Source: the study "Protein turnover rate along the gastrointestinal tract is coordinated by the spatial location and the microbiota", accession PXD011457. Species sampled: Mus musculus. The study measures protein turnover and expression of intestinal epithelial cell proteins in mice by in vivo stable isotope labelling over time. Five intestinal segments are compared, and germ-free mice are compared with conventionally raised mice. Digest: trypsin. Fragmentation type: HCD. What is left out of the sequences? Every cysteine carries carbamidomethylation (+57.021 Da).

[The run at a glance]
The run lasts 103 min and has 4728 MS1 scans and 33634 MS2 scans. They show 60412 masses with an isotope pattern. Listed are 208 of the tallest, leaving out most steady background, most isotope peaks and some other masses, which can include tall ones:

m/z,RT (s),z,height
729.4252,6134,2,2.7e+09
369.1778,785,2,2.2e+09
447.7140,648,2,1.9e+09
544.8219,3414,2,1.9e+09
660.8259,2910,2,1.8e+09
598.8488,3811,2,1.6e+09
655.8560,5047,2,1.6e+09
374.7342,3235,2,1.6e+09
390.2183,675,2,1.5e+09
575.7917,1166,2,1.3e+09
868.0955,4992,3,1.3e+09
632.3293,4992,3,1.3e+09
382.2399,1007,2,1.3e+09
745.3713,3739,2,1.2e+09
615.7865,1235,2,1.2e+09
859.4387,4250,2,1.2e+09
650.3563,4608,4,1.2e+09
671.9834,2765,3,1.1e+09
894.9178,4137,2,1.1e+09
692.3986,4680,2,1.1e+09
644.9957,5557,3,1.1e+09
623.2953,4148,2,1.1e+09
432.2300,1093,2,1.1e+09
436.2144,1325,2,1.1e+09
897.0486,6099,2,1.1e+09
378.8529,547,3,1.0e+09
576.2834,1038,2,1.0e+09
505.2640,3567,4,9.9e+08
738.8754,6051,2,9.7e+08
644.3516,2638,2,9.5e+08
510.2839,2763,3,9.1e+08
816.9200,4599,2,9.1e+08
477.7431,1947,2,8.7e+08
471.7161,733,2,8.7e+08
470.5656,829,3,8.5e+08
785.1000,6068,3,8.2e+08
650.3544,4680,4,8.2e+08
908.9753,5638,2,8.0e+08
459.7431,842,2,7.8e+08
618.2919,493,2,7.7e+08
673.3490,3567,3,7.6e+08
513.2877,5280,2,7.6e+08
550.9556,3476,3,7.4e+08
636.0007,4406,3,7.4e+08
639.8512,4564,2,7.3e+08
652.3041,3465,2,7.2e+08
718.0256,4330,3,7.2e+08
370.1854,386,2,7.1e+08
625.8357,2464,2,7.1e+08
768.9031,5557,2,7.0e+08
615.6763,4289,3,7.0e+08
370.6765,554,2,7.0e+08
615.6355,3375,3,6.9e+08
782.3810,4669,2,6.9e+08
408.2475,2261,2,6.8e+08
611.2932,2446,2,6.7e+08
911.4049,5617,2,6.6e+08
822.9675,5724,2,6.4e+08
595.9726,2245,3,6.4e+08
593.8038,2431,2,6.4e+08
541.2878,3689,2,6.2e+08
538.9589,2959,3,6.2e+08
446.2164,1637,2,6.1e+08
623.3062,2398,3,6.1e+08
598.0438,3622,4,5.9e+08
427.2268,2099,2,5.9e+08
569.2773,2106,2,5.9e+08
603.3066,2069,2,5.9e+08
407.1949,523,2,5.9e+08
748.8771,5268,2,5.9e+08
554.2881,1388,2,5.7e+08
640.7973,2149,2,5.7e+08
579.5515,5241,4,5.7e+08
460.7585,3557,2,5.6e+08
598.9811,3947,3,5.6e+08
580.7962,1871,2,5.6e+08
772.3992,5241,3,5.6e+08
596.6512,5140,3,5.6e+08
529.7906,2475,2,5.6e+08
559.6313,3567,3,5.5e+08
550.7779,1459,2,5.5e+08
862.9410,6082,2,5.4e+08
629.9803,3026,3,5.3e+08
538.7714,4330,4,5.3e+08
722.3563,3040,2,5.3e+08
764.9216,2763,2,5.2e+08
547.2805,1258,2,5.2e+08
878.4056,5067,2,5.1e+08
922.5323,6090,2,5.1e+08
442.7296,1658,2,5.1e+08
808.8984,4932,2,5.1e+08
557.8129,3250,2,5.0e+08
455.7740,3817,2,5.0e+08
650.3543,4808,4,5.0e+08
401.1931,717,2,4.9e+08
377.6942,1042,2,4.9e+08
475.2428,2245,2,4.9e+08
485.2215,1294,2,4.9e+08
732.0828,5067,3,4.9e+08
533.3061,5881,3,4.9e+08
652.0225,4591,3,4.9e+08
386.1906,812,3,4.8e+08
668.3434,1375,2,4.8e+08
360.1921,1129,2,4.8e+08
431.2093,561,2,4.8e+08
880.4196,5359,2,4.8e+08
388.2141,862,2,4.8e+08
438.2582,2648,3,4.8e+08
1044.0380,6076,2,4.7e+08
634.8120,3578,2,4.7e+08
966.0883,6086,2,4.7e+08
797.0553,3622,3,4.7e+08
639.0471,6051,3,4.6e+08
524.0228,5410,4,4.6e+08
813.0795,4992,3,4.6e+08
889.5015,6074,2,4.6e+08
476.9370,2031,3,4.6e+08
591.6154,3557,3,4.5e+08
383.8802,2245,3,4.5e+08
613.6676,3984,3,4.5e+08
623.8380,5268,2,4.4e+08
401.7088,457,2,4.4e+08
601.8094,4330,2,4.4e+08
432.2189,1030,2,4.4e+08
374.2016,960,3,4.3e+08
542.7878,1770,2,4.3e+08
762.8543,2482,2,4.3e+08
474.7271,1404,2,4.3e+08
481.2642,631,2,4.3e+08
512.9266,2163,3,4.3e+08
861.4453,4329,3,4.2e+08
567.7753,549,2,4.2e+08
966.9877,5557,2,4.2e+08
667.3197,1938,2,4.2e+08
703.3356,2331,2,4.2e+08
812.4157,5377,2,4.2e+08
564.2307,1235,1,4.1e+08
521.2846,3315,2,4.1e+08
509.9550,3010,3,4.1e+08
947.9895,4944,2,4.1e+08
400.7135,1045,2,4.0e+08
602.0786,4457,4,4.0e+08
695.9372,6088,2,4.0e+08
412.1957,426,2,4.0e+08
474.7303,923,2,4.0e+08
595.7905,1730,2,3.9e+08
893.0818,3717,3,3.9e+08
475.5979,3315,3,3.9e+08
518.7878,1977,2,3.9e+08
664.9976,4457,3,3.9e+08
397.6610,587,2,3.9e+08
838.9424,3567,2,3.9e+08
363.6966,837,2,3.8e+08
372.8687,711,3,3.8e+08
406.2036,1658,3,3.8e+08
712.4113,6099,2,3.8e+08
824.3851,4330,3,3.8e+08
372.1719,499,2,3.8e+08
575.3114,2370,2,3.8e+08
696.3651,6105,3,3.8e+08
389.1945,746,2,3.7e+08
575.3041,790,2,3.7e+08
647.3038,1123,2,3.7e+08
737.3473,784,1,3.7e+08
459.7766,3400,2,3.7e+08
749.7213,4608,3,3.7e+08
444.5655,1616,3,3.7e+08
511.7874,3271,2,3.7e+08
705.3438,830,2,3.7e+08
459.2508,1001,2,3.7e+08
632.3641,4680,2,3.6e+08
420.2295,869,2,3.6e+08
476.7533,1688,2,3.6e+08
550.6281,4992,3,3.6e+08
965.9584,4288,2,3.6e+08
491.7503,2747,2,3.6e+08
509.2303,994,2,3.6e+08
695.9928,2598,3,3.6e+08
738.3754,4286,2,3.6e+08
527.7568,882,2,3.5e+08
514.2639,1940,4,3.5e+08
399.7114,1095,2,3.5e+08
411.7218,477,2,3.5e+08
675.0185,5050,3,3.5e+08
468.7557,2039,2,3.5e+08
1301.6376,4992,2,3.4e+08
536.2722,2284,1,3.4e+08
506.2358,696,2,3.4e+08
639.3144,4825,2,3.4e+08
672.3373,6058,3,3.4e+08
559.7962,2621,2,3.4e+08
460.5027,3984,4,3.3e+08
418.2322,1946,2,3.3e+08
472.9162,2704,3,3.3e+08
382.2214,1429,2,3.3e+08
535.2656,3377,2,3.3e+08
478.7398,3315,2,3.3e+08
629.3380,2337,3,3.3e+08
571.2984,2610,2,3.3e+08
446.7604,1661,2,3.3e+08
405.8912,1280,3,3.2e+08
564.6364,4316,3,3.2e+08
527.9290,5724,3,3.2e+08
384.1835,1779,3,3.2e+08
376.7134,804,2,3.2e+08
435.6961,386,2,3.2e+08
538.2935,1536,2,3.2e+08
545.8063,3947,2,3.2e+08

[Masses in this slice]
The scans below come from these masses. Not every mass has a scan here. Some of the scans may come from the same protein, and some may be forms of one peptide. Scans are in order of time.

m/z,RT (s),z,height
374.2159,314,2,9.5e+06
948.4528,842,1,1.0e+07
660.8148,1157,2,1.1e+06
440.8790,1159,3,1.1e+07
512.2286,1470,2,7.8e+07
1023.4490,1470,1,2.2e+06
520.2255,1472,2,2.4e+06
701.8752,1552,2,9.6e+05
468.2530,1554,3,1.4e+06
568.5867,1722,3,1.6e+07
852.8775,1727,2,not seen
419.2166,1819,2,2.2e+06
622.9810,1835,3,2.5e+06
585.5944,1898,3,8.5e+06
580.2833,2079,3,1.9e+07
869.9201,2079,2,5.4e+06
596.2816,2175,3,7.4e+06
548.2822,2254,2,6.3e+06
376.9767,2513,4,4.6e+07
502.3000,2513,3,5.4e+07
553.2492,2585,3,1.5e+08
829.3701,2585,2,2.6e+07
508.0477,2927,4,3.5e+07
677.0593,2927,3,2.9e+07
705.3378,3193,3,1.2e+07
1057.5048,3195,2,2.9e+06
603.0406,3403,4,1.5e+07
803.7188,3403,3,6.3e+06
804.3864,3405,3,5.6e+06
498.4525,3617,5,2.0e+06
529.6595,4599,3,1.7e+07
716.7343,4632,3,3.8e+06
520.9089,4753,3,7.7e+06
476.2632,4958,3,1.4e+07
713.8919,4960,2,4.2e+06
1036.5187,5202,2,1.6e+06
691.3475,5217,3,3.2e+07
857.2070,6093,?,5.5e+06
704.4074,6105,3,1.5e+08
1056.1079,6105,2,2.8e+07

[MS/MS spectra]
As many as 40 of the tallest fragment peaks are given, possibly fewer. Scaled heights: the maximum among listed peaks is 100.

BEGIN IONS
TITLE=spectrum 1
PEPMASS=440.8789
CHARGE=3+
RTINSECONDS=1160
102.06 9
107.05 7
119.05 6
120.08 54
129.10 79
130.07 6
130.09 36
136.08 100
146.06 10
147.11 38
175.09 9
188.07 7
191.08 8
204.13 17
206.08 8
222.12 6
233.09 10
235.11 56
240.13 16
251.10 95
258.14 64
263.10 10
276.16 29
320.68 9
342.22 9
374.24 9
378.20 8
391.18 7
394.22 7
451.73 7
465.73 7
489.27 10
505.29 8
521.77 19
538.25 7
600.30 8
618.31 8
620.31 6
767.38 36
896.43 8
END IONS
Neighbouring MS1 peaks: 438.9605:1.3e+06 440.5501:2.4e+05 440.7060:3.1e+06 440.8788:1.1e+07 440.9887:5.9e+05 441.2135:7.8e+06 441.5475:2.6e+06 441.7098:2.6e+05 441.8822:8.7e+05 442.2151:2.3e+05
Labelled peaks: y1 = 147.11, y2 = 276.16, y3 = 391.18, y4 = 538.25, y8++ = 521.77, b5 = 620.31, b7++ = 465.73, y1-H2O = 129.10, y1-NH3 = 130.09, y2-H2O = 258.14, a2 = 251.10, FD-CO internal = 235.11, FD internal = 263.10, GRK internal = 342.22, YGRK internal = 505.29, immonium E = 102.06, immonium F = 120.08, immonium Y = 136.08
Sequences that fit:
  DYGRKYFDEK	99%

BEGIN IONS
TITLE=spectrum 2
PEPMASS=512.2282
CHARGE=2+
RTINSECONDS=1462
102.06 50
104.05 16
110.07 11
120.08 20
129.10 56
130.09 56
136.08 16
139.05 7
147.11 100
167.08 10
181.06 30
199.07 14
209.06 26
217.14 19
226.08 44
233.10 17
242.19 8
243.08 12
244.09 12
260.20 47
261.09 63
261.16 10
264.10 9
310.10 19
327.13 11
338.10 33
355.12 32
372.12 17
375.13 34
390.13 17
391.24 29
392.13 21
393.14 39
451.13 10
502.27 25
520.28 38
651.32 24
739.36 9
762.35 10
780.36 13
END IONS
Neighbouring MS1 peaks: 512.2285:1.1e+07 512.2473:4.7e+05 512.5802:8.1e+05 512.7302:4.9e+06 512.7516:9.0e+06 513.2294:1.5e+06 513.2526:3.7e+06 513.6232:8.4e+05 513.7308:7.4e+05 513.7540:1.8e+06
Labelled peaks: y1 = 147.11, y2 = 260.20, y3 = 391.24, y4 = 520.28, y5 = 651.32, y6 = 780.36, b2 = 244.09, y1-H2O = 129.10, y1-NH3 = 130.09, y2-H2O = 242.19, y4-H2O = 502.27, y6-H2O = 762.35, b2-H2O = 226.08, b3-H2O = 355.12, a1 = 102.06, EM-CO internal = 233.10, EM-H2O internal = 243.08, EM internal = 261.09, EME-H2O internal = 372.12, EME internal = 390.13, MEM internal = 392.13, immonium M = 104.05
Sequences that fit:
  ENEMEMIK	99%

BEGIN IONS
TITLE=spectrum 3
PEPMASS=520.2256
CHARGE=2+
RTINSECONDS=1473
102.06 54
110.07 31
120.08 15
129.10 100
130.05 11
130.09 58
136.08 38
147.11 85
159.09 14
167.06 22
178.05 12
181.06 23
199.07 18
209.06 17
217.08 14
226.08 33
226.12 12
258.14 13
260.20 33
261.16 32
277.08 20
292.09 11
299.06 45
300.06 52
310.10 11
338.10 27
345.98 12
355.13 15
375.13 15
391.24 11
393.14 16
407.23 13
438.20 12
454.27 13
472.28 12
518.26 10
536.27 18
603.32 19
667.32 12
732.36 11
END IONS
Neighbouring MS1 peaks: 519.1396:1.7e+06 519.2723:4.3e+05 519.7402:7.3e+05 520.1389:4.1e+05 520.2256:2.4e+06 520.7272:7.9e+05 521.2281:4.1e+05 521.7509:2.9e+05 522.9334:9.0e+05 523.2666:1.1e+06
Against scan 2, this peptide measures about 15.99 Da heavier. The peaks in common include scan 2's y1 and y2. Moved by the same mass: that scan's y3 to 407.23, y4 to 536.27, y5 to 667.32.
Labelled peaks: y1 = 147.11, y2 = 260.20, y3 = 407.23, y4 = 536.27, y5 = 667.32, y1-H2O = 129.10, y1-NH3 = 130.09, y4-CH4SO = 472.28, y4-H2O = 518.26, y5-CH4SO = 603.32, y6-CH4SO = 732.36, b2-H2O = 226.08, b3-H2O = 355.13, a1 = 102.06
Sequences that fit:
  ENEMEM[Oxidation]IK	98%

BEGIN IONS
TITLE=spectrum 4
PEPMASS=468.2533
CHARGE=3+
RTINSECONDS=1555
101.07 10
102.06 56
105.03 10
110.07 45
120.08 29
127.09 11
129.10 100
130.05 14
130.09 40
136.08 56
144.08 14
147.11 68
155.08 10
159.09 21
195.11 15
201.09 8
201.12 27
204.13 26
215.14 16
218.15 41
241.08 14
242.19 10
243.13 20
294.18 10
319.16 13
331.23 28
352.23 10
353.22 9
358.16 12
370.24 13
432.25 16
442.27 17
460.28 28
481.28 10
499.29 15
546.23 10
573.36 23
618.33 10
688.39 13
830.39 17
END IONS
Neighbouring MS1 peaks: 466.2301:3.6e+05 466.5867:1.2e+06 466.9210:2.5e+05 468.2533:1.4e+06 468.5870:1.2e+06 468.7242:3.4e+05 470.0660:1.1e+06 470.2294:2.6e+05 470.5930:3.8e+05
Labelled peaks: y1 = 147.11, y2 = 218.15, y3 = 331.23, y4 = 460.28, y5 = 573.36, y6 = 688.39, b2 = 242.19, b3 = 370.24, b4 = 499.29, b7 = 830.39, y1-H2O = 129.10, y1-NH3 = 130.09, y2-NH3 = 201.12, y4-H2O = 442.27, b3-H2O = 352.23, b3-NH3 = 353.22, b4-H2O = 481.28, LE-CO internal = 215.14, LE internal = 243.13, DLE internal = 358.16, immonium Q = 101.07, immonium E = 102.06
Sequences that fit:
  KLQEESDLELAK	99%

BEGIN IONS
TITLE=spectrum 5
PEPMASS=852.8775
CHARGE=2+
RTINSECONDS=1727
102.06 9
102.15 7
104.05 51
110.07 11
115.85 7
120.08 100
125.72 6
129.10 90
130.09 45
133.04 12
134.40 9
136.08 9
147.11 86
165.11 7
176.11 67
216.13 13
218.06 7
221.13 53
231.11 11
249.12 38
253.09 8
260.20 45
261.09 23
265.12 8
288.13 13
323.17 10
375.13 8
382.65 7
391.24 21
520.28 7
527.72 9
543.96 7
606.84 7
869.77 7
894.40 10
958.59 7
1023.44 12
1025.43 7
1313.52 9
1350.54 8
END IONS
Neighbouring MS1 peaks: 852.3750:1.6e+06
Labelled peaks: y1 = 147.11, y2 = 260.20, y3 = 391.24, y4 = 520.28, y7 = 894.40, y8 = 1023.44, b2 = 249.12, b11 = 1313.52, y1-H2O = 129.10, y1-NH3 = 130.09, b2-H2O = 231.11, b3-H2O = 288.13, a2 = 221.13, SK internal = 216.13, GC internal = 218.06, EM internal = 261.09, NEM internal = 375.13, immonium E = 102.06, immonium M = 104.05, immonium F = 120.08, immonium C(cam) = 133.04
Sequences that fit:
  FTGCSKENEMEMIK picked at isotope +1	99%

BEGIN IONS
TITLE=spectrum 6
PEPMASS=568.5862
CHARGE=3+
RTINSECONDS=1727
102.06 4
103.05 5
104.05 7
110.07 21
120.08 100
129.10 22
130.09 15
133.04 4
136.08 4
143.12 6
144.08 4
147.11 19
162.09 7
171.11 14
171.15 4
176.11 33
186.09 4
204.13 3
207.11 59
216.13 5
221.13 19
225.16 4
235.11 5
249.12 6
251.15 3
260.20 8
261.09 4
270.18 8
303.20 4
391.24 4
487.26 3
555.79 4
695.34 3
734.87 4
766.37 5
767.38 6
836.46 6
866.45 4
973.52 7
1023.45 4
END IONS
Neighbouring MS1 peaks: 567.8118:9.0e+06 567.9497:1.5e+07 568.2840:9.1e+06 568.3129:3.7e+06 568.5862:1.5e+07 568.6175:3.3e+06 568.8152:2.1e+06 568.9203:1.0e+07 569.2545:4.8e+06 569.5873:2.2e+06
Against scan 2, the neutral mass is about 680.29 Da heavier. Shared peaks include scan 2's y1, y2 and y3.
Labelled peaks: y1 = 147.11, y2 = 260.20, y3 = 391.24, y8 = 1023.45, b2 = 249.12, y1-H2O = 129.10, y1-NH3 = 130.09, a2 = 221.13, SK internal = 216.13, EM internal = 261.09, immonium E = 102.06, immonium M = 104.05, immonium F = 120.08, immonium C(cam) = 133.04
Sequences that fit:
  FTGCSKENEMEMIK	90%

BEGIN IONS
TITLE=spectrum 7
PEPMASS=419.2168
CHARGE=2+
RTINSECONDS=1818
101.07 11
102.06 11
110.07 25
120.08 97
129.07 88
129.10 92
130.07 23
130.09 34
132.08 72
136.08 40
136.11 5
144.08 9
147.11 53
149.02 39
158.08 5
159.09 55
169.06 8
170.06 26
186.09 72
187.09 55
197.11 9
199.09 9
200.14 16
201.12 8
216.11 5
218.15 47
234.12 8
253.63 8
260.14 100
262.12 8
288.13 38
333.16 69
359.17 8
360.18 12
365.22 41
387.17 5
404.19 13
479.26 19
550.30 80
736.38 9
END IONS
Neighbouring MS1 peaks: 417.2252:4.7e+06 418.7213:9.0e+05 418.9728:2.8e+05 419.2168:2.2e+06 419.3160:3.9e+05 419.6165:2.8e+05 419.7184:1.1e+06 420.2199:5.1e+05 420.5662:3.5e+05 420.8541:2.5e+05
Labelled peaks: y1 = 147.11, y2 = 218.15, y3 = 365.22, y4 = 479.26, y5 = 550.30, y6 = 736.38, b2 = 288.13, b3 = 359.17, y1-H2O = 129.10, y1-NH3 = 130.09, y2-H2O = 200.14, y2-NH3 = 201.12, y6-NH3++ = 360.18, a2 = 260.14, AN internal = 186.09, NF-CO internal = 234.12, NF internal = 262.12, ANF internal = 333.16, ANFA internal = 404.19, immonium F = 120.08, immonium W = 159.09
Sequences that fit:
  TWANFAK	99%

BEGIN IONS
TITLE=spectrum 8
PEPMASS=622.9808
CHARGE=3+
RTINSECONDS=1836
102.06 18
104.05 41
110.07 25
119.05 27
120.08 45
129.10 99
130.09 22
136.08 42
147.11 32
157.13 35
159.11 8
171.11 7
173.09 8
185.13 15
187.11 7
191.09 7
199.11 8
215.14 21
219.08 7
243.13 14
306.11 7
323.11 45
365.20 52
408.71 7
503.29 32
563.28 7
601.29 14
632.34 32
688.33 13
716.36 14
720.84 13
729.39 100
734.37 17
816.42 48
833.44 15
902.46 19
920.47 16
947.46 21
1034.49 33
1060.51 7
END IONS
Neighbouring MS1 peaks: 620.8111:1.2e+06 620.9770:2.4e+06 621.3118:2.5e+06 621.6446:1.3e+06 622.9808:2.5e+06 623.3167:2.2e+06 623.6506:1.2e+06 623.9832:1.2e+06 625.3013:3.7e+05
Labelled peaks: y1 = 147.11, y4 = 503.29, y5 = 632.34, y6 = 729.39, y6++ = 365.20, y7 = 816.42, y7++ = 408.71, y8 = 947.46, y9 = 1034.49, b6 = 734.37, b7 = 833.44, b8 = 920.47, y1-H2O = 129.10, y1-NH3 = 130.09, b6-H2O = 716.36, b8-H2O = 902.46, SV-CO internal = 159.11, SV internal = 187.11, SM-CO internal = 191.09, LE-CO internal = 215.14, SM internal = 219.08, LE internal = 243.13, SMS internal = 306.11, immonium E = 102.06, immonium M = 104.05, immonium F = 120.08
Sequences that fit:
  KFLEESVSMSPEERAK	99%

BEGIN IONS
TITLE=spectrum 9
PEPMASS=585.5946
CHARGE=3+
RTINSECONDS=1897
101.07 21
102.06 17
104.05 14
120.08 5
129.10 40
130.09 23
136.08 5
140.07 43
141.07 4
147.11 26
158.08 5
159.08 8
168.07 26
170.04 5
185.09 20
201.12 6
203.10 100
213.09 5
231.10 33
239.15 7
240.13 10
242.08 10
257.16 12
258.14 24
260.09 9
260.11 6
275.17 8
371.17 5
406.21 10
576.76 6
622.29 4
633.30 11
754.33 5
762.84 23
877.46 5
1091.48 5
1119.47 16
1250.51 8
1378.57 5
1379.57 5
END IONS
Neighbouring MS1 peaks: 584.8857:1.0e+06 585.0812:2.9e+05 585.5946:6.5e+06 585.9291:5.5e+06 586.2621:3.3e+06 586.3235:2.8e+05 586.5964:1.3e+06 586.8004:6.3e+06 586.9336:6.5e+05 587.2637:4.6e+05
Labelled peaks: y1 = 147.11, y2 = 275.17, y3 = 406.21, y5 = 622.29, y7 = 877.46, y9++ = 576.76, y10++ = 633.30, y13++ = 762.84, b2 = 231.10, y1-H2O = 129.10, y1-NH3 = 130.09, y2-H2O = 257.16, y2-NH3 = 258.14, y13-NH3++ = 754.33, b2-H2O = 213.09, a2 = 203.10, GSD-H2O internal = 242.08, GSD internal = 260.09, MQ internal = 260.11, immonium Q = 101.07, immonium E = 102.06, immonium M = 104.05
Sequences that fit:
  TEGSDLCDRVSEMQK	99%

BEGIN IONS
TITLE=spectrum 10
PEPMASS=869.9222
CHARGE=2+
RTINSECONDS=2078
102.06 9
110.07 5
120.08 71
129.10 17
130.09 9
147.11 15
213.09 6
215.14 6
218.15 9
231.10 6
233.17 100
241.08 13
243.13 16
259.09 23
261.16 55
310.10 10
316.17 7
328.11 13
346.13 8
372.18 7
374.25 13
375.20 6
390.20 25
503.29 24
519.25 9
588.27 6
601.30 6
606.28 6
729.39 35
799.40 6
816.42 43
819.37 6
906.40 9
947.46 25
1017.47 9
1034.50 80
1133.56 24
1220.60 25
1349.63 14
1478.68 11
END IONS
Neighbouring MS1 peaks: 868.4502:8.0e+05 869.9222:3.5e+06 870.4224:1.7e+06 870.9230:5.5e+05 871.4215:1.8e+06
Against scan 8, this peptide measures about 128.09 Da lighter. Recurring here: scan 8's y1, y4, y6, y7, y8 and y9. Moved by the same mass: scan 8's b6 to 606.28 (b5 here).
Labelled peaks: y1 = 147.11, y2 = 218.15, y3 = 374.25, y4 = 503.29, y6 = 729.39, y7 = 816.42, y8 = 947.46, y9 = 1034.50, y10 = 1133.56, y11 = 1220.60, y12 = 1349.63, y13 = 1478.68, b2 = 261.16, b3 = 390.20, b4 = 519.25, b5 = 606.28, y1-H2O = 129.10, y1-NH3 = 130.09, y7-NH3 = 799.40, y9-NH3 = 1017.47, b5-H2O = 588.27, a2 = 233.17, LE-CO internal = 215.14, EE-CO internal = 231.10, EE-H2O internal = 241.08, LE internal = 243.13, EE internal = 259.09, EES-H2O internal = 328.11, EES internal = 346.13, LEE internal = 372.18, immonium E = 102.06, immonium F = 120.08
Sequences that fit:
  FLEESVSMSPEERAK	99%

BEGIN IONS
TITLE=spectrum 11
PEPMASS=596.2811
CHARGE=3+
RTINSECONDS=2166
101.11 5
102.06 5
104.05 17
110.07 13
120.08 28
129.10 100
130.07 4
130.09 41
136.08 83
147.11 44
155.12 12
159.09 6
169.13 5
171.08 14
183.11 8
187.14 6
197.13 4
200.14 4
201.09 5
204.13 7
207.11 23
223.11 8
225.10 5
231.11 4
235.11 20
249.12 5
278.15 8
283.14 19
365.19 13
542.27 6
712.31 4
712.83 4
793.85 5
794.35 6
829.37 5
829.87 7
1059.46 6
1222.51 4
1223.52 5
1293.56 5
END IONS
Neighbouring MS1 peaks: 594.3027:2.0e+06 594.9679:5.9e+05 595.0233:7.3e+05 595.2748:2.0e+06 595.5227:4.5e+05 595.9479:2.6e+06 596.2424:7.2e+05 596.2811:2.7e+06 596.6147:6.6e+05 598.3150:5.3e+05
Labelled peaks: y1 = 147.11, y2 = 278.15, y3 = 365.19, y11++ = 712.31, y12++ = 793.85, y13++ = 829.37, b2 = 200.14, y1-H2O = 129.10, y1-NH3 = 130.09, y8-NH3 = 1059.46, b2-NH3 = 183.11, a1 = 101.11, AE internal = 201.09, AY-CO internal = 207.11, AY internal = 235.11, immonium E = 102.06, immonium M = 104.05, immonium F = 120.08, immonium Y = 136.08, y12++ isotope = 794.35, y13++ isotope = 829.87
Sequences that fit:
  KAYAEFYRNYDSMK picked at isotope +1	90%

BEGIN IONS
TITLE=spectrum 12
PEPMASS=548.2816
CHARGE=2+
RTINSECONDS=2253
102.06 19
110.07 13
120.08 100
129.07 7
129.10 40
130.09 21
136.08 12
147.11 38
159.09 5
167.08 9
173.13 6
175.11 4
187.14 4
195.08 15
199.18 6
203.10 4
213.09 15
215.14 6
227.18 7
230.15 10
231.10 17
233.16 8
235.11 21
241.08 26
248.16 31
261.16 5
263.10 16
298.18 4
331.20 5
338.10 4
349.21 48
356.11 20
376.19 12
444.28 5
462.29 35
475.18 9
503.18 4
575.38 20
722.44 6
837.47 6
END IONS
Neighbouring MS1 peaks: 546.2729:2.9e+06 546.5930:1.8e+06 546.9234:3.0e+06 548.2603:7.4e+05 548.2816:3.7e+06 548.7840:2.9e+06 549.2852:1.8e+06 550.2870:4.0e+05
Labelled peaks: y1 = 147.11, y2 = 248.16, y3 = 349.21, y4 = 462.29, y5 = 575.38, y6 = 722.44, y7 = 837.47, y1-H2O = 129.10, y1-NH3 = 130.09, y2-H2O = 230.15, y3-H2O = 331.20, y4-H2O = 444.28, b2-H2O = 241.08, b3-H2O = 356.11, b4-H2O = 503.18, a1 = 102.06, a2 = 231.10, TT-CO internal = 175.11, IT-CO internal = 187.14, II-CO internal = 199.18, TT internal = 203.10, IT internal = 215.14, II internal = 227.18, FI-CO internal = 233.16, DF-CO internal = 235.11, FI internal = 261.16, DF internal = 263.10, DFI internal = 376.19, immonium F = 120.08
Sequences that fit:
  EEDFIITTK	99%

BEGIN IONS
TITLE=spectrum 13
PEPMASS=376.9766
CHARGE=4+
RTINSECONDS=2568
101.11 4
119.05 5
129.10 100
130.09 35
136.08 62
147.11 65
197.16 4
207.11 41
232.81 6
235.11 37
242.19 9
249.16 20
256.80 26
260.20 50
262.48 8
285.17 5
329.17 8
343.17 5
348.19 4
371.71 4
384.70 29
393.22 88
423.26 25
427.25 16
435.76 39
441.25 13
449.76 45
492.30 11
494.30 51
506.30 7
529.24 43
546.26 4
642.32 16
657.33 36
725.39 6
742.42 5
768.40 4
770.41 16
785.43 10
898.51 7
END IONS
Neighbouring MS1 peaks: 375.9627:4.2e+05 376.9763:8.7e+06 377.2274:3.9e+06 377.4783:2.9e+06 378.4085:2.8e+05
Labelled peaks: y1 = 147.11, y3 = 423.26, y4 = 494.30, b9 = 898.51, y1-H2O = 129.10, y1-NH3 = 130.09, ALY internal = 348.19, immonium K = 101.11, immonium Y = 136.08
Sequences that fit:
  VFAALIPGELALYK	85%
  none of these	15%

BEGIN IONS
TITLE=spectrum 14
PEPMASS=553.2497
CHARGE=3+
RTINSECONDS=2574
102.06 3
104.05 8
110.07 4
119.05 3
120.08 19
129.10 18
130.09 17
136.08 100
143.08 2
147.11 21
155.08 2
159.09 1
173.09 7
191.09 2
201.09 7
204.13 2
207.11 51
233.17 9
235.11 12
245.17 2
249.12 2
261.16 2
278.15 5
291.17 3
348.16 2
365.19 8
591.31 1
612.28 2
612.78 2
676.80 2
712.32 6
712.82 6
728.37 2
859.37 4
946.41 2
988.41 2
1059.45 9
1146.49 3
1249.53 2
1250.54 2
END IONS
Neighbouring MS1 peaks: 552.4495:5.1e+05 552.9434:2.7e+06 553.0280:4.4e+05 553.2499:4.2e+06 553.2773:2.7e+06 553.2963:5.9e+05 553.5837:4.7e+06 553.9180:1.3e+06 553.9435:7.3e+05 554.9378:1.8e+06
Labelled peaks: y1 = 147.11, y2 = 278.15, y3 = 365.19, y9++ = 612.28, y10++ = 676.80, y11++ = 712.32, b2 = 235.11, y1-H2O = 129.10, y1-NH3 = 130.09, y3-NH3 = 348.16, y8-NH3 = 1059.45, a2 = 207.11, AE-CO internal = 173.09, AE internal = 201.09, immonium E = 102.06, immonium M = 104.05, immonium F = 120.08, immonium Y = 136.08, y9++ isotope = 612.78, y11++ isotope = 712.82
Sequences that fit:
  AYAEFYRNYDSMK	99%

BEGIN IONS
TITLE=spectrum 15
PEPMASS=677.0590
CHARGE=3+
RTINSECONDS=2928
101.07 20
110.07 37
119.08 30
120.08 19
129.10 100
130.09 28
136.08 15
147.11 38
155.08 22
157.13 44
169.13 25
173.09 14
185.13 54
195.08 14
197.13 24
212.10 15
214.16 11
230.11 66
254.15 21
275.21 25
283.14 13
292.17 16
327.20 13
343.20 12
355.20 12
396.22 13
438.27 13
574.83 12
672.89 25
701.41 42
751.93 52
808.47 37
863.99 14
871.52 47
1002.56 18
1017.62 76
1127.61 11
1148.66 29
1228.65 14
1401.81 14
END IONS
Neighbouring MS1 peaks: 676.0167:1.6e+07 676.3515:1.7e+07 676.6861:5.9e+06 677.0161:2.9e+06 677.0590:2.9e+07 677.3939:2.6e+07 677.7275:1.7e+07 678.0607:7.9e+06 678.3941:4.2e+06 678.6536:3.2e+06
Labelled peaks: y1 = 147.11, y2 = 275.21, y3 = 438.27, y8 = 1017.62, y9 = 1148.66, y9++ = 574.83, y11++ = 672.89, y12 = 1401.81, y12++ = 701.41, y13++ = 751.93, y14++ = 808.47, b2 = 185.13, y1-H2O = 129.10, y1-NH3 = 130.09, y15-NH3++ = 863.99, b4-H2O = 396.22, a2 = 157.13, GP internal = 155.08, PV-CO internal = 169.13, AT internal = 173.09, PV internal = 197.13, TQ-H2O internal = 212.10, TQ internal = 230.11, GPV internal = 254.15, YK internal = 292.17, TQL internal = 343.20, TGPV internal = 355.20, immonium Q = 101.07, immonium Y = 136.08
Sequences that fit:
  LATQLTGPVMPIRNVYKK	99%

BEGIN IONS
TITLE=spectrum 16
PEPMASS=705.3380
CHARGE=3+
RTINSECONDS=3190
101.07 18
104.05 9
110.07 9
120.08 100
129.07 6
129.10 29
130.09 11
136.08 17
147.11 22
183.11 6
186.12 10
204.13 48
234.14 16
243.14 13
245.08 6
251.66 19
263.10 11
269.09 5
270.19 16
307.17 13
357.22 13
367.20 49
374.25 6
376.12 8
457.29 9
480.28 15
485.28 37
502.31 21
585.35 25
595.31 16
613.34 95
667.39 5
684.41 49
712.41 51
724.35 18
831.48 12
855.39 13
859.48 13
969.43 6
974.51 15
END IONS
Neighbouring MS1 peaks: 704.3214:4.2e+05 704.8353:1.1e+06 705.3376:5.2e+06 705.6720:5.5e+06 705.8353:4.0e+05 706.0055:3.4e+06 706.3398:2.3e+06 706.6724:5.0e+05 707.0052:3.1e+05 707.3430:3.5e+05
Labelled peaks: y1 = 147.11, y2 = 204.13, y3 = 367.20, y4 = 480.28, y5 = 595.31, y6 = 724.35, y7 = 855.39, y8 = 969.43, b2 = 270.19, b3 = 357.22, b4 = 485.28, b4++ = 243.14, b5 = 613.34, b5++ = 307.17, b6 = 712.41, b7 = 859.48, b8 = 974.51, y1-H2O = 129.10, y1-NH3 = 130.09, y2-H2O = 186.12, b4-H2O++ = 234.14, a4 = 457.29, a5 = 585.35, a6 = 684.41, a7 = 831.48, ED internal = 245.08, FD internal = 263.10, MED internal = 376.12, immonium Q = 101.07, immonium M = 104.05, immonium F = 120.08, immonium Y = 136.08
Sequences that fit:
  RISQQVFDGNNMEDIYGK	99%

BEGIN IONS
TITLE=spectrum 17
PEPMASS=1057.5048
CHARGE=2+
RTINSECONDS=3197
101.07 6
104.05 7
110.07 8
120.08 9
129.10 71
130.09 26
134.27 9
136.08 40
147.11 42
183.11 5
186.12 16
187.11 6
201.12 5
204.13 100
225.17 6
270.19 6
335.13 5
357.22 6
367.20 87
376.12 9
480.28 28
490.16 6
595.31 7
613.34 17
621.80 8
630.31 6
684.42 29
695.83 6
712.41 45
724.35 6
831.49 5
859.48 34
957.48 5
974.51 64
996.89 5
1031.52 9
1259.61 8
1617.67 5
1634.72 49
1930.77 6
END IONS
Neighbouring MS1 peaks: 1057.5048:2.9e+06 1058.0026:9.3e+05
Same neutral mass as scan 16, at another charge and at about the same time. Shared peaks include scan 16's b7, b8, y1, y2, y3, y4, y5 and y6.
Labelled peaks: y1 = 147.11, y2 = 204.13, y3 = 367.20, y4 = 480.28, y5 = 595.31, y6 = 724.35, b2 = 270.19, b3 = 357.22, b5 = 613.34, b6 = 712.41, b7 = 859.48, b8 = 974.51, b9 = 1031.52, b11 = 1259.61, b11++ = 630.31, b12++ = 695.83, b14 = 1634.72, y1-H2O = 129.10, y1-NH3 = 130.09, y2-H2O = 186.12, y2-NH3 = 187.11, b8-NH3 = 957.48, b11-NH3++ = 621.80, a6 = 684.42, a7 = 831.49, IS-H2O internal = 183.11, IS internal = 201.12, MED internal = 376.12, NMED internal = 490.16, immonium Q = 101.07, immonium M = 104.05, immonium F = 120.08, immonium Y = 136.08
Sequences that fit:
  RISQQVFDGNNMEDIYGK	99%

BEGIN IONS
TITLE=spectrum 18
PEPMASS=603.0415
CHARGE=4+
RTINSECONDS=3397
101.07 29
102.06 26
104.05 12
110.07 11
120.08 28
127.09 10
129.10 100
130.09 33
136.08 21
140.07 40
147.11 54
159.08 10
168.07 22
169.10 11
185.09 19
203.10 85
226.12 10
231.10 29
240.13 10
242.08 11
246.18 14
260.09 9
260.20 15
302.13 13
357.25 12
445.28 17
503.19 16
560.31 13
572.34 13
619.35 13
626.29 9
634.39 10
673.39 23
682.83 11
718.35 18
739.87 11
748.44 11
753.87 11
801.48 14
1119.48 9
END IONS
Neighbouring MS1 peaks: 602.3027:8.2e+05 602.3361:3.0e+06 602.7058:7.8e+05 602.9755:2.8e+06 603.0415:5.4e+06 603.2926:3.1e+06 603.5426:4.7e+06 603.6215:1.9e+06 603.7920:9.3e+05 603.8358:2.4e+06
Labelled peaks: y1 = 147.11, y2 = 246.18, y4 = 445.28, y5 = 560.31, y6 = 673.39, y7 = 801.48, b2 = 231.10, y1-H2O = 129.10, y1-NH3 = 130.09, a2 = 203.10, GSD-H2O internal = 242.08, GSD internal = 260.09, immonium Q = 101.07, immonium E = 102.06, immonium M = 104.05
Sequences that fit:
  TEGSDLCDRVSEMQKLDAQVK	90%

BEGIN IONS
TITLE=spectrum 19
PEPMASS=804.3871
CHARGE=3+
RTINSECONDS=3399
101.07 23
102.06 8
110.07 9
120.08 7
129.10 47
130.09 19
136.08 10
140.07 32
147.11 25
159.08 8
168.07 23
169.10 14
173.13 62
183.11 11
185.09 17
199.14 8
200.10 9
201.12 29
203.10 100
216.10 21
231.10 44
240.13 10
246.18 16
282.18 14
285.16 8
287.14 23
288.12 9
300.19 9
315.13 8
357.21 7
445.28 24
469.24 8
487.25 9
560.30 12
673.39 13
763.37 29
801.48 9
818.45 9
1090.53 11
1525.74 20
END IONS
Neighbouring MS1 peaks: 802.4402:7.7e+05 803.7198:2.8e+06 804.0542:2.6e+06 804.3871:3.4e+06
Labelled peaks: y1 = 147.11, y2 = 246.18, y4 = 445.28, y5 = 560.30, y6 = 673.39, y7 = 801.48, b2 = 231.10, b3 = 288.12, y1-H2O = 129.10, y1-NH3 = 130.09, y3-NH3 = 357.21, a2 = 203.10, DAQ internal = 315.13, immonium Q = 101.07, immonium E = 102.06
Sequences that fit:
  TEGSDLCDRVSEMQKLDAQVK picked at isotope +2	90%

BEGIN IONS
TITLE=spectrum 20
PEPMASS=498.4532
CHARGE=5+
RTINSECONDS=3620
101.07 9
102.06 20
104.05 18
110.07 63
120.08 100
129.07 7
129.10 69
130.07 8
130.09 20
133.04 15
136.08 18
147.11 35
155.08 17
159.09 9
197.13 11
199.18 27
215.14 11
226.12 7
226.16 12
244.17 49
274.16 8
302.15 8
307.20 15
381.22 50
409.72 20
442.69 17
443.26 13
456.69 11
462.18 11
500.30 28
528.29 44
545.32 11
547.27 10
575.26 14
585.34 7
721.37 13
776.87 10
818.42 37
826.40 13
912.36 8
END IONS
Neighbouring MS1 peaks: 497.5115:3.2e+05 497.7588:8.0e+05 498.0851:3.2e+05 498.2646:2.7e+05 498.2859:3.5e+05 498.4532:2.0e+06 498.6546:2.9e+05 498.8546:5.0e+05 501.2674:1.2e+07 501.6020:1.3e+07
Labelled peaks: y1 = 147.11, y2 = 244.17, y6 = 721.37, y7 = 818.42, y7++ = 409.72, y1-H2O = 129.10, y1-NH3 = 130.09, y2-H2O = 226.16, b3-H2O = 381.22, b4-H2O = 528.29, b13-H2O++ = 776.87, b14-H2O++ = 826.40, a1 = 102.06, a2 = 215.14, PG internal = 155.08, VP internal = 197.13, PGF internal = 302.15, PGFC internal = 462.18, PGFCL internal = 575.26, immonium H = 110.07, immonium F = 120.08, immonium C(cam) = 133.04
Sequences that fit:
  EIRFIGNECKGEHVPGFCLPK picked at isotope +1	60%
  none of these	40%

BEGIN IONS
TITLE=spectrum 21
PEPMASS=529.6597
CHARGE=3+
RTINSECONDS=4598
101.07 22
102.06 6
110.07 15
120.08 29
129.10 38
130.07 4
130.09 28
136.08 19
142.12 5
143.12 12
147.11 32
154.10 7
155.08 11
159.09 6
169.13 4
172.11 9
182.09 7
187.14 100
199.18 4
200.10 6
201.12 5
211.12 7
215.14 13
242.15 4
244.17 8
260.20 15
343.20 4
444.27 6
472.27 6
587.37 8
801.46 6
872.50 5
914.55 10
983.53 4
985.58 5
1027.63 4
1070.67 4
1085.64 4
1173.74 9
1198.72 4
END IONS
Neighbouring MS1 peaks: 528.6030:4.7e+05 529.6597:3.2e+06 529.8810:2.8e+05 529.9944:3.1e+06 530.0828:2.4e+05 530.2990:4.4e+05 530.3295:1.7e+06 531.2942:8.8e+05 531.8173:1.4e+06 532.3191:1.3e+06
Labelled peaks: y1 = 147.11, y2 = 260.20, y3++ = 187.14, y10 = 1173.74, y10++ = 587.37, b2 = 215.14, b3 = 343.20, y1-H2O = 129.10, y1-NH3 = 130.09, QA-CO internal = 172.11, QA internal = 200.10, LQ internal = 242.15, immonium Q = 101.07, immonium Y = 136.08
Sequences that fit:
  TLQAPLTRGLYLLK	90%

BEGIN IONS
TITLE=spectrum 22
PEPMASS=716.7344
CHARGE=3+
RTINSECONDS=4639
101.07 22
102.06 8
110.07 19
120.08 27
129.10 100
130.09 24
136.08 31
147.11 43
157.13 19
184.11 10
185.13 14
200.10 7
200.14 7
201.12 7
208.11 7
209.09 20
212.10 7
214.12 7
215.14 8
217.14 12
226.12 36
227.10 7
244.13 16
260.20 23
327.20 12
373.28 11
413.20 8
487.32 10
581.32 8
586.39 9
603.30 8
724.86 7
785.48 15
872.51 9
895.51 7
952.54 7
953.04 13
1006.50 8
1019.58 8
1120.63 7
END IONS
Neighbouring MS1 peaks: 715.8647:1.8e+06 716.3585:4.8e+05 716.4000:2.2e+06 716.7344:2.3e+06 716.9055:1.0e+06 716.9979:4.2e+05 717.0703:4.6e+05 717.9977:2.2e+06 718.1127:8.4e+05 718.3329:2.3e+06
Labelled peaks: y1 = 147.11, y2 = 260.20, y3 = 373.28, y4 = 487.32, y5 = 586.39, y16++ = 895.51, y17++ = 952.54, b2 = 244.13, b13++ = 724.86, y1-H2O = 129.10, y1-NH3 = 130.09, b2-H2O = 226.12, b2-NH3 = 227.10, IVN internal = 327.20, immonium Q = 101.07, immonium Y = 136.08, y17++ isotope = 953.04
Sequences that fit:
  DKNTVVRAYSDQAIVNLLK picked at isotope +1	90%

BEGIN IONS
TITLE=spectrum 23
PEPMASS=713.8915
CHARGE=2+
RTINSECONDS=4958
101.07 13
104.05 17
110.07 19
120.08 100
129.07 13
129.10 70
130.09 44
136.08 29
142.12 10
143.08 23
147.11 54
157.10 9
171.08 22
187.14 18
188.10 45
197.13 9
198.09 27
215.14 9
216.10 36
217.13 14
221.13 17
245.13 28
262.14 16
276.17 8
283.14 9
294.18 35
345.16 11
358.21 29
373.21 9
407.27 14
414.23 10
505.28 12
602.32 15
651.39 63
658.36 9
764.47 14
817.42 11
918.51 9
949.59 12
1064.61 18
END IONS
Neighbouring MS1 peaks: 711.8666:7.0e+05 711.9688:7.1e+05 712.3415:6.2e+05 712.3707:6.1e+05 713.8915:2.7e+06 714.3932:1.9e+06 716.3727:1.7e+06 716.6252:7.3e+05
Labelled peaks: y1 = 147.11, y2 = 294.18, y3 = 407.27, y5 = 651.39, y6 = 764.47, y8 = 949.59, y9 = 1064.61, b2 = 216.10, y1-H2O = 129.10, y1-NH3 = 130.09, y2-H2O = 276.17, b2-H2O = 198.09, b3-H2O = 345.16, a2 = 188.10, PF-CO internal = 217.13, PF internal = 245.13, LPF internal = 358.21, N[Deamidated]GKL internal = 414.23, PFLF internal = 505.28, immonium F = 120.08
Sequences that fit:
  NTFN[Deamidated]GKLPFLFK	99%

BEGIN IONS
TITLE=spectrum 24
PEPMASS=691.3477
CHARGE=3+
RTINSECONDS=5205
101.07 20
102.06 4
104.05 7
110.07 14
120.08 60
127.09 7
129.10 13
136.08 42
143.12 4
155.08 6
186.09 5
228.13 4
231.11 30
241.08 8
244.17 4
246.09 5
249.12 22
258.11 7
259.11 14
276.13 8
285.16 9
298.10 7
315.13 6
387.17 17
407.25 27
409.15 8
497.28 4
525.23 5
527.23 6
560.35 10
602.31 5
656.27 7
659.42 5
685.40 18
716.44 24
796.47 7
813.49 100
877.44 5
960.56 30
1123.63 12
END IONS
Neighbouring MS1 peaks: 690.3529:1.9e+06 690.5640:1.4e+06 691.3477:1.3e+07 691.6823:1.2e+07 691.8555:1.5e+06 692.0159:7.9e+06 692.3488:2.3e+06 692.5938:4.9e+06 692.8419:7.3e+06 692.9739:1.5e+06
Labelled peaks: y5 = 560.35, y6 = 659.42, y7 = 716.44, y8 = 813.49, y8++ = 407.25, y9 = 960.56, y10 = 1123.63, y1-H2O = 129.10, y8-NH3 = 796.47, b2-H2O = 259.11, b3-H2O = 387.17, a1 = 102.06, a2 = 249.12, PG-CO internal = 127.09, PG internal = 155.08, LN internal = 228.13, NM internal = 246.09, QE internal = 258.11, FQ internal = 276.13, GLN internal = 285.16, QEG internal = 315.13, NMY internal = 409.15, PGVSR internal = 497.28, immonium Q = 101.07, immonium M = 104.05, immonium F = 120.08, immonium Y = 136.08
Sequences that fit:
  EFQEGLNMYFPGVSRLGK	90%

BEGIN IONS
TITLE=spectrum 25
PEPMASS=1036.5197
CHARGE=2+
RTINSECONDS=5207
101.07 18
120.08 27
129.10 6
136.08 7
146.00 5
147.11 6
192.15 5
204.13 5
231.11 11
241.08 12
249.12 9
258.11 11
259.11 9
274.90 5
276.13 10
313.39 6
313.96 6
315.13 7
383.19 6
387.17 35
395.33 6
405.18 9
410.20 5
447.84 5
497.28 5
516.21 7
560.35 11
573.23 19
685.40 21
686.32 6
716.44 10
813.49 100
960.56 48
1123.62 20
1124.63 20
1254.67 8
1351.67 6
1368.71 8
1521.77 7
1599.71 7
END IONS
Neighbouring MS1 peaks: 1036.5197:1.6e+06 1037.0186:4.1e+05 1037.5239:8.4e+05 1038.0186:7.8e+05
The same neutral mass as scan 24, at another charge and at about the same time. Shared peaks include that scan's y5, y7, y8, y9 and y10.
Labelled peaks: y1 = 147.11, y2 = 204.13, y5 = 560.35, y7 = 716.44, y8 = 813.49, y9 = 960.56, y10 = 1123.62, y11 = 1254.67, y12 = 1368.71, b3 = 405.18, b14 = 1599.71, y1-H2O = 129.10, y12-NH3 = 1351.67, y14-NH3 = 1521.77, b2-H2O = 259.11, b3-H2O = 387.17, b4-H2O = 516.21, b5-H2O = 573.23, b6-H2O = 686.32, a2 = 249.12, QE internal = 258.11, FQ internal = 276.13, QEG internal = 315.13, PGVSR internal = 497.28, immonium Q = 101.07, immonium F = 120.08, immonium Y = 136.08, y10 isotope = 1124.63
Sequences that fit:
  EFQEGLNMYFPGVSRLGK	99%

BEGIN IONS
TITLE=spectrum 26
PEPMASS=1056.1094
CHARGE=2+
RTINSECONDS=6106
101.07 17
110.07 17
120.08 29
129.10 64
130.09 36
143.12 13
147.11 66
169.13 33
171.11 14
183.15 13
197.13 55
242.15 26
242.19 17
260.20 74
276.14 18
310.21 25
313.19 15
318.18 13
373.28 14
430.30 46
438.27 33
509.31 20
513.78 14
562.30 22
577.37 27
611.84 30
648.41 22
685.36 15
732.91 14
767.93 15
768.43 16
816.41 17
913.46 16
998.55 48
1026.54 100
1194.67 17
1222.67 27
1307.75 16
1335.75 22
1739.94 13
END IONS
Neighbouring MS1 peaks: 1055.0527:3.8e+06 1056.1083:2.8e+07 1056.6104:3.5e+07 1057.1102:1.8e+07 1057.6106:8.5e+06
Labelled peaks: y1 = 147.11, y2 = 260.20, y3 = 373.28, y4 = 430.30, y5 = 577.37, y6 = 648.41, b2 = 171.11, b7 = 685.36, b8 = 816.41, b9 = 913.46, b10 = 1026.54, b10++ = 513.78, b11++ = 562.30, b12 = 1222.67, b12++ = 611.84, b13 = 1335.75, b15++ = 767.93, y1-H2O = 129.10, y1-NH3 = 130.09, y2-H2O = 242.19, a2 = 143.12, a10 = 998.55, a12 = 1194.67, a13 = 1307.75, PV-CO internal = 169.13, PV internal = 197.13, IQ internal = 242.15, AFG internal = 276.14, IPV internal = 310.21, IQA internal = 313.19, FGI internal = 318.18, PVIQ internal = 438.27, PVIQA internal = 509.31, immonium Q = 101.07, immonium F = 120.08, b15++ isotope = 768.43
Sequences that fit:
  IGGATERMPIPVIQAFGILK	98%

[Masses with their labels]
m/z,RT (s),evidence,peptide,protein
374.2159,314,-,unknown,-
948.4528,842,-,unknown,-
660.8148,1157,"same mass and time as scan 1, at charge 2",DYGRKYFDEK,Bdh1
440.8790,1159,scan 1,DYGRKYFDEK,Bdh1
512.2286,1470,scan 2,ENEMEMIK,Bche
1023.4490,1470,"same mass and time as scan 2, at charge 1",ENEMEMIK,Bche
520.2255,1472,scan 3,ENEMEM[Oxidation]IK,Bche
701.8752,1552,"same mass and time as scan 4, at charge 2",KLQEESDLELAK,Eif3j1 (or a close relative)
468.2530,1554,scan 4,KLQEESDLELAK,Eif3j1 (or a close relative)
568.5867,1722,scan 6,FTGCSKENEMEMIK,Bche
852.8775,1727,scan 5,FTGCSKENEMEMIK picked at isotope +1,Bche
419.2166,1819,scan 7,TWANFAK,Bche
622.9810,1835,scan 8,KFLEESVSMSPEERAK,Uchl3 (or a close relative)
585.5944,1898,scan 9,TEGSDLCDRVSEMQK,Rpn1
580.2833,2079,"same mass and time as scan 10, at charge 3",FLEESVSMSPEERAK,Uchl3 (or a close relative)
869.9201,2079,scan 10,FLEESVSMSPEERAK,Uchl3 (or a close relative)
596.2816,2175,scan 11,KAYAEFYRNYDSMK picked at isotope +1,Cox6c
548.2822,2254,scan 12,EEDFIITTK,Bche
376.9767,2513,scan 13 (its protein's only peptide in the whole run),VFAALIPGELALYK,Arap3 (rests on one peptide)
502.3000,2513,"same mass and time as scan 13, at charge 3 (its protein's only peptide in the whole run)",VFAALIPGELALYK,Arap3 (rests on one peptide)
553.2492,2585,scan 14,AYAEFYRNYDSMK,Cox6c
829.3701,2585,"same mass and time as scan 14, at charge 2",AYAEFYRNYDSMK,Cox6c
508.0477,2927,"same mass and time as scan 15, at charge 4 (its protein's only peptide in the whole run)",LATQLTGPVMPIRNVYKK,Rpl13 (rests on one peptide)
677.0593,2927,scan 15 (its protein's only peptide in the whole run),LATQLTGPVMPIRNVYKK,Rpl13 (rests on one peptide)
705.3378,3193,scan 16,RISQQVFDGNNMEDIYGK,Mpi
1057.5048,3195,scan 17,RISQQVFDGNNMEDIYGK,Mpi
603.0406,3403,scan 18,TEGSDLCDRVSEMQKLDAQVK,Rpn1
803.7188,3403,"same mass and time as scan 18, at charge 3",TEGSDLCDRVSEMQKLDAQVK,Rpn1
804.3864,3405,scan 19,TEGSDLCDRVSEMQKLDAQVK picked at isotope +2,Rpn1
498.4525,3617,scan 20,EIRFIGNECKGEHVPGFCLPK picked at isotope +1 (uncertain),"Gcn1, if the peptide is right"
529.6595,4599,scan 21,TLQAPLTRGLYLLK,Hscb
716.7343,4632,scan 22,DKNTVVRAYSDQAIVNLLK picked at isotope +1,Gcn1
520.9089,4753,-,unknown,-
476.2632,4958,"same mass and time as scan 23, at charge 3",NTFN[Deamidated]GKLPFLFK,Mpi
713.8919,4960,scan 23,NTFN[Deamidated]GKLPFLFK,Mpi
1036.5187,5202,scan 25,EFQEGLNMYFPGVSRLGK,Bche
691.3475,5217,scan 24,EFQEGLNMYFPGVSRLGK,Bche
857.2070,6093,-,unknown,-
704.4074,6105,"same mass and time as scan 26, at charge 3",IGGATERMPIPVIQAFGILK,Fh
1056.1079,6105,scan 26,IGGATERMPIPVIQAFGILK,Fh

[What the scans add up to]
- Scans 2, 3, 5, 6, 7, 12, 24 and 25: 5 peptides of Cholinesterase (Bche, Q03311). These scans cover residues 30-38, 278-291, 378-395 and 499-505 of its 603 residues.
- Scans 8 and 10: 2 peptides of Ubiquitin carboxyl-terminal hydrolase isozyme L3 (Uchl3, Q9JKB1). These scans cover residues 121-136 of its 230 residues. Each could also come from a close relative.
- Scans 9, 18 and 19: 2 peptides of Dolichyl-diphosphooligosaccharide--protein glycosyltransferase subunit 1 (Rpn1, Q91YQ5). These scans cover residues 540-560 of its 608 residues.
- Scans 11 and 14: 2 peptides of Cytochrome c oxidase subunit 6C (Cox6c, Q9CPQ1). These scans cover residues 48-61 of its 76 residues.
- Scans 16, 17 and 23: 2 peptides of Mannose-6-phosphate isomerase (Mpi, Q924M7). These scans cover residues 88-99 and 219-236 of its 423 residues.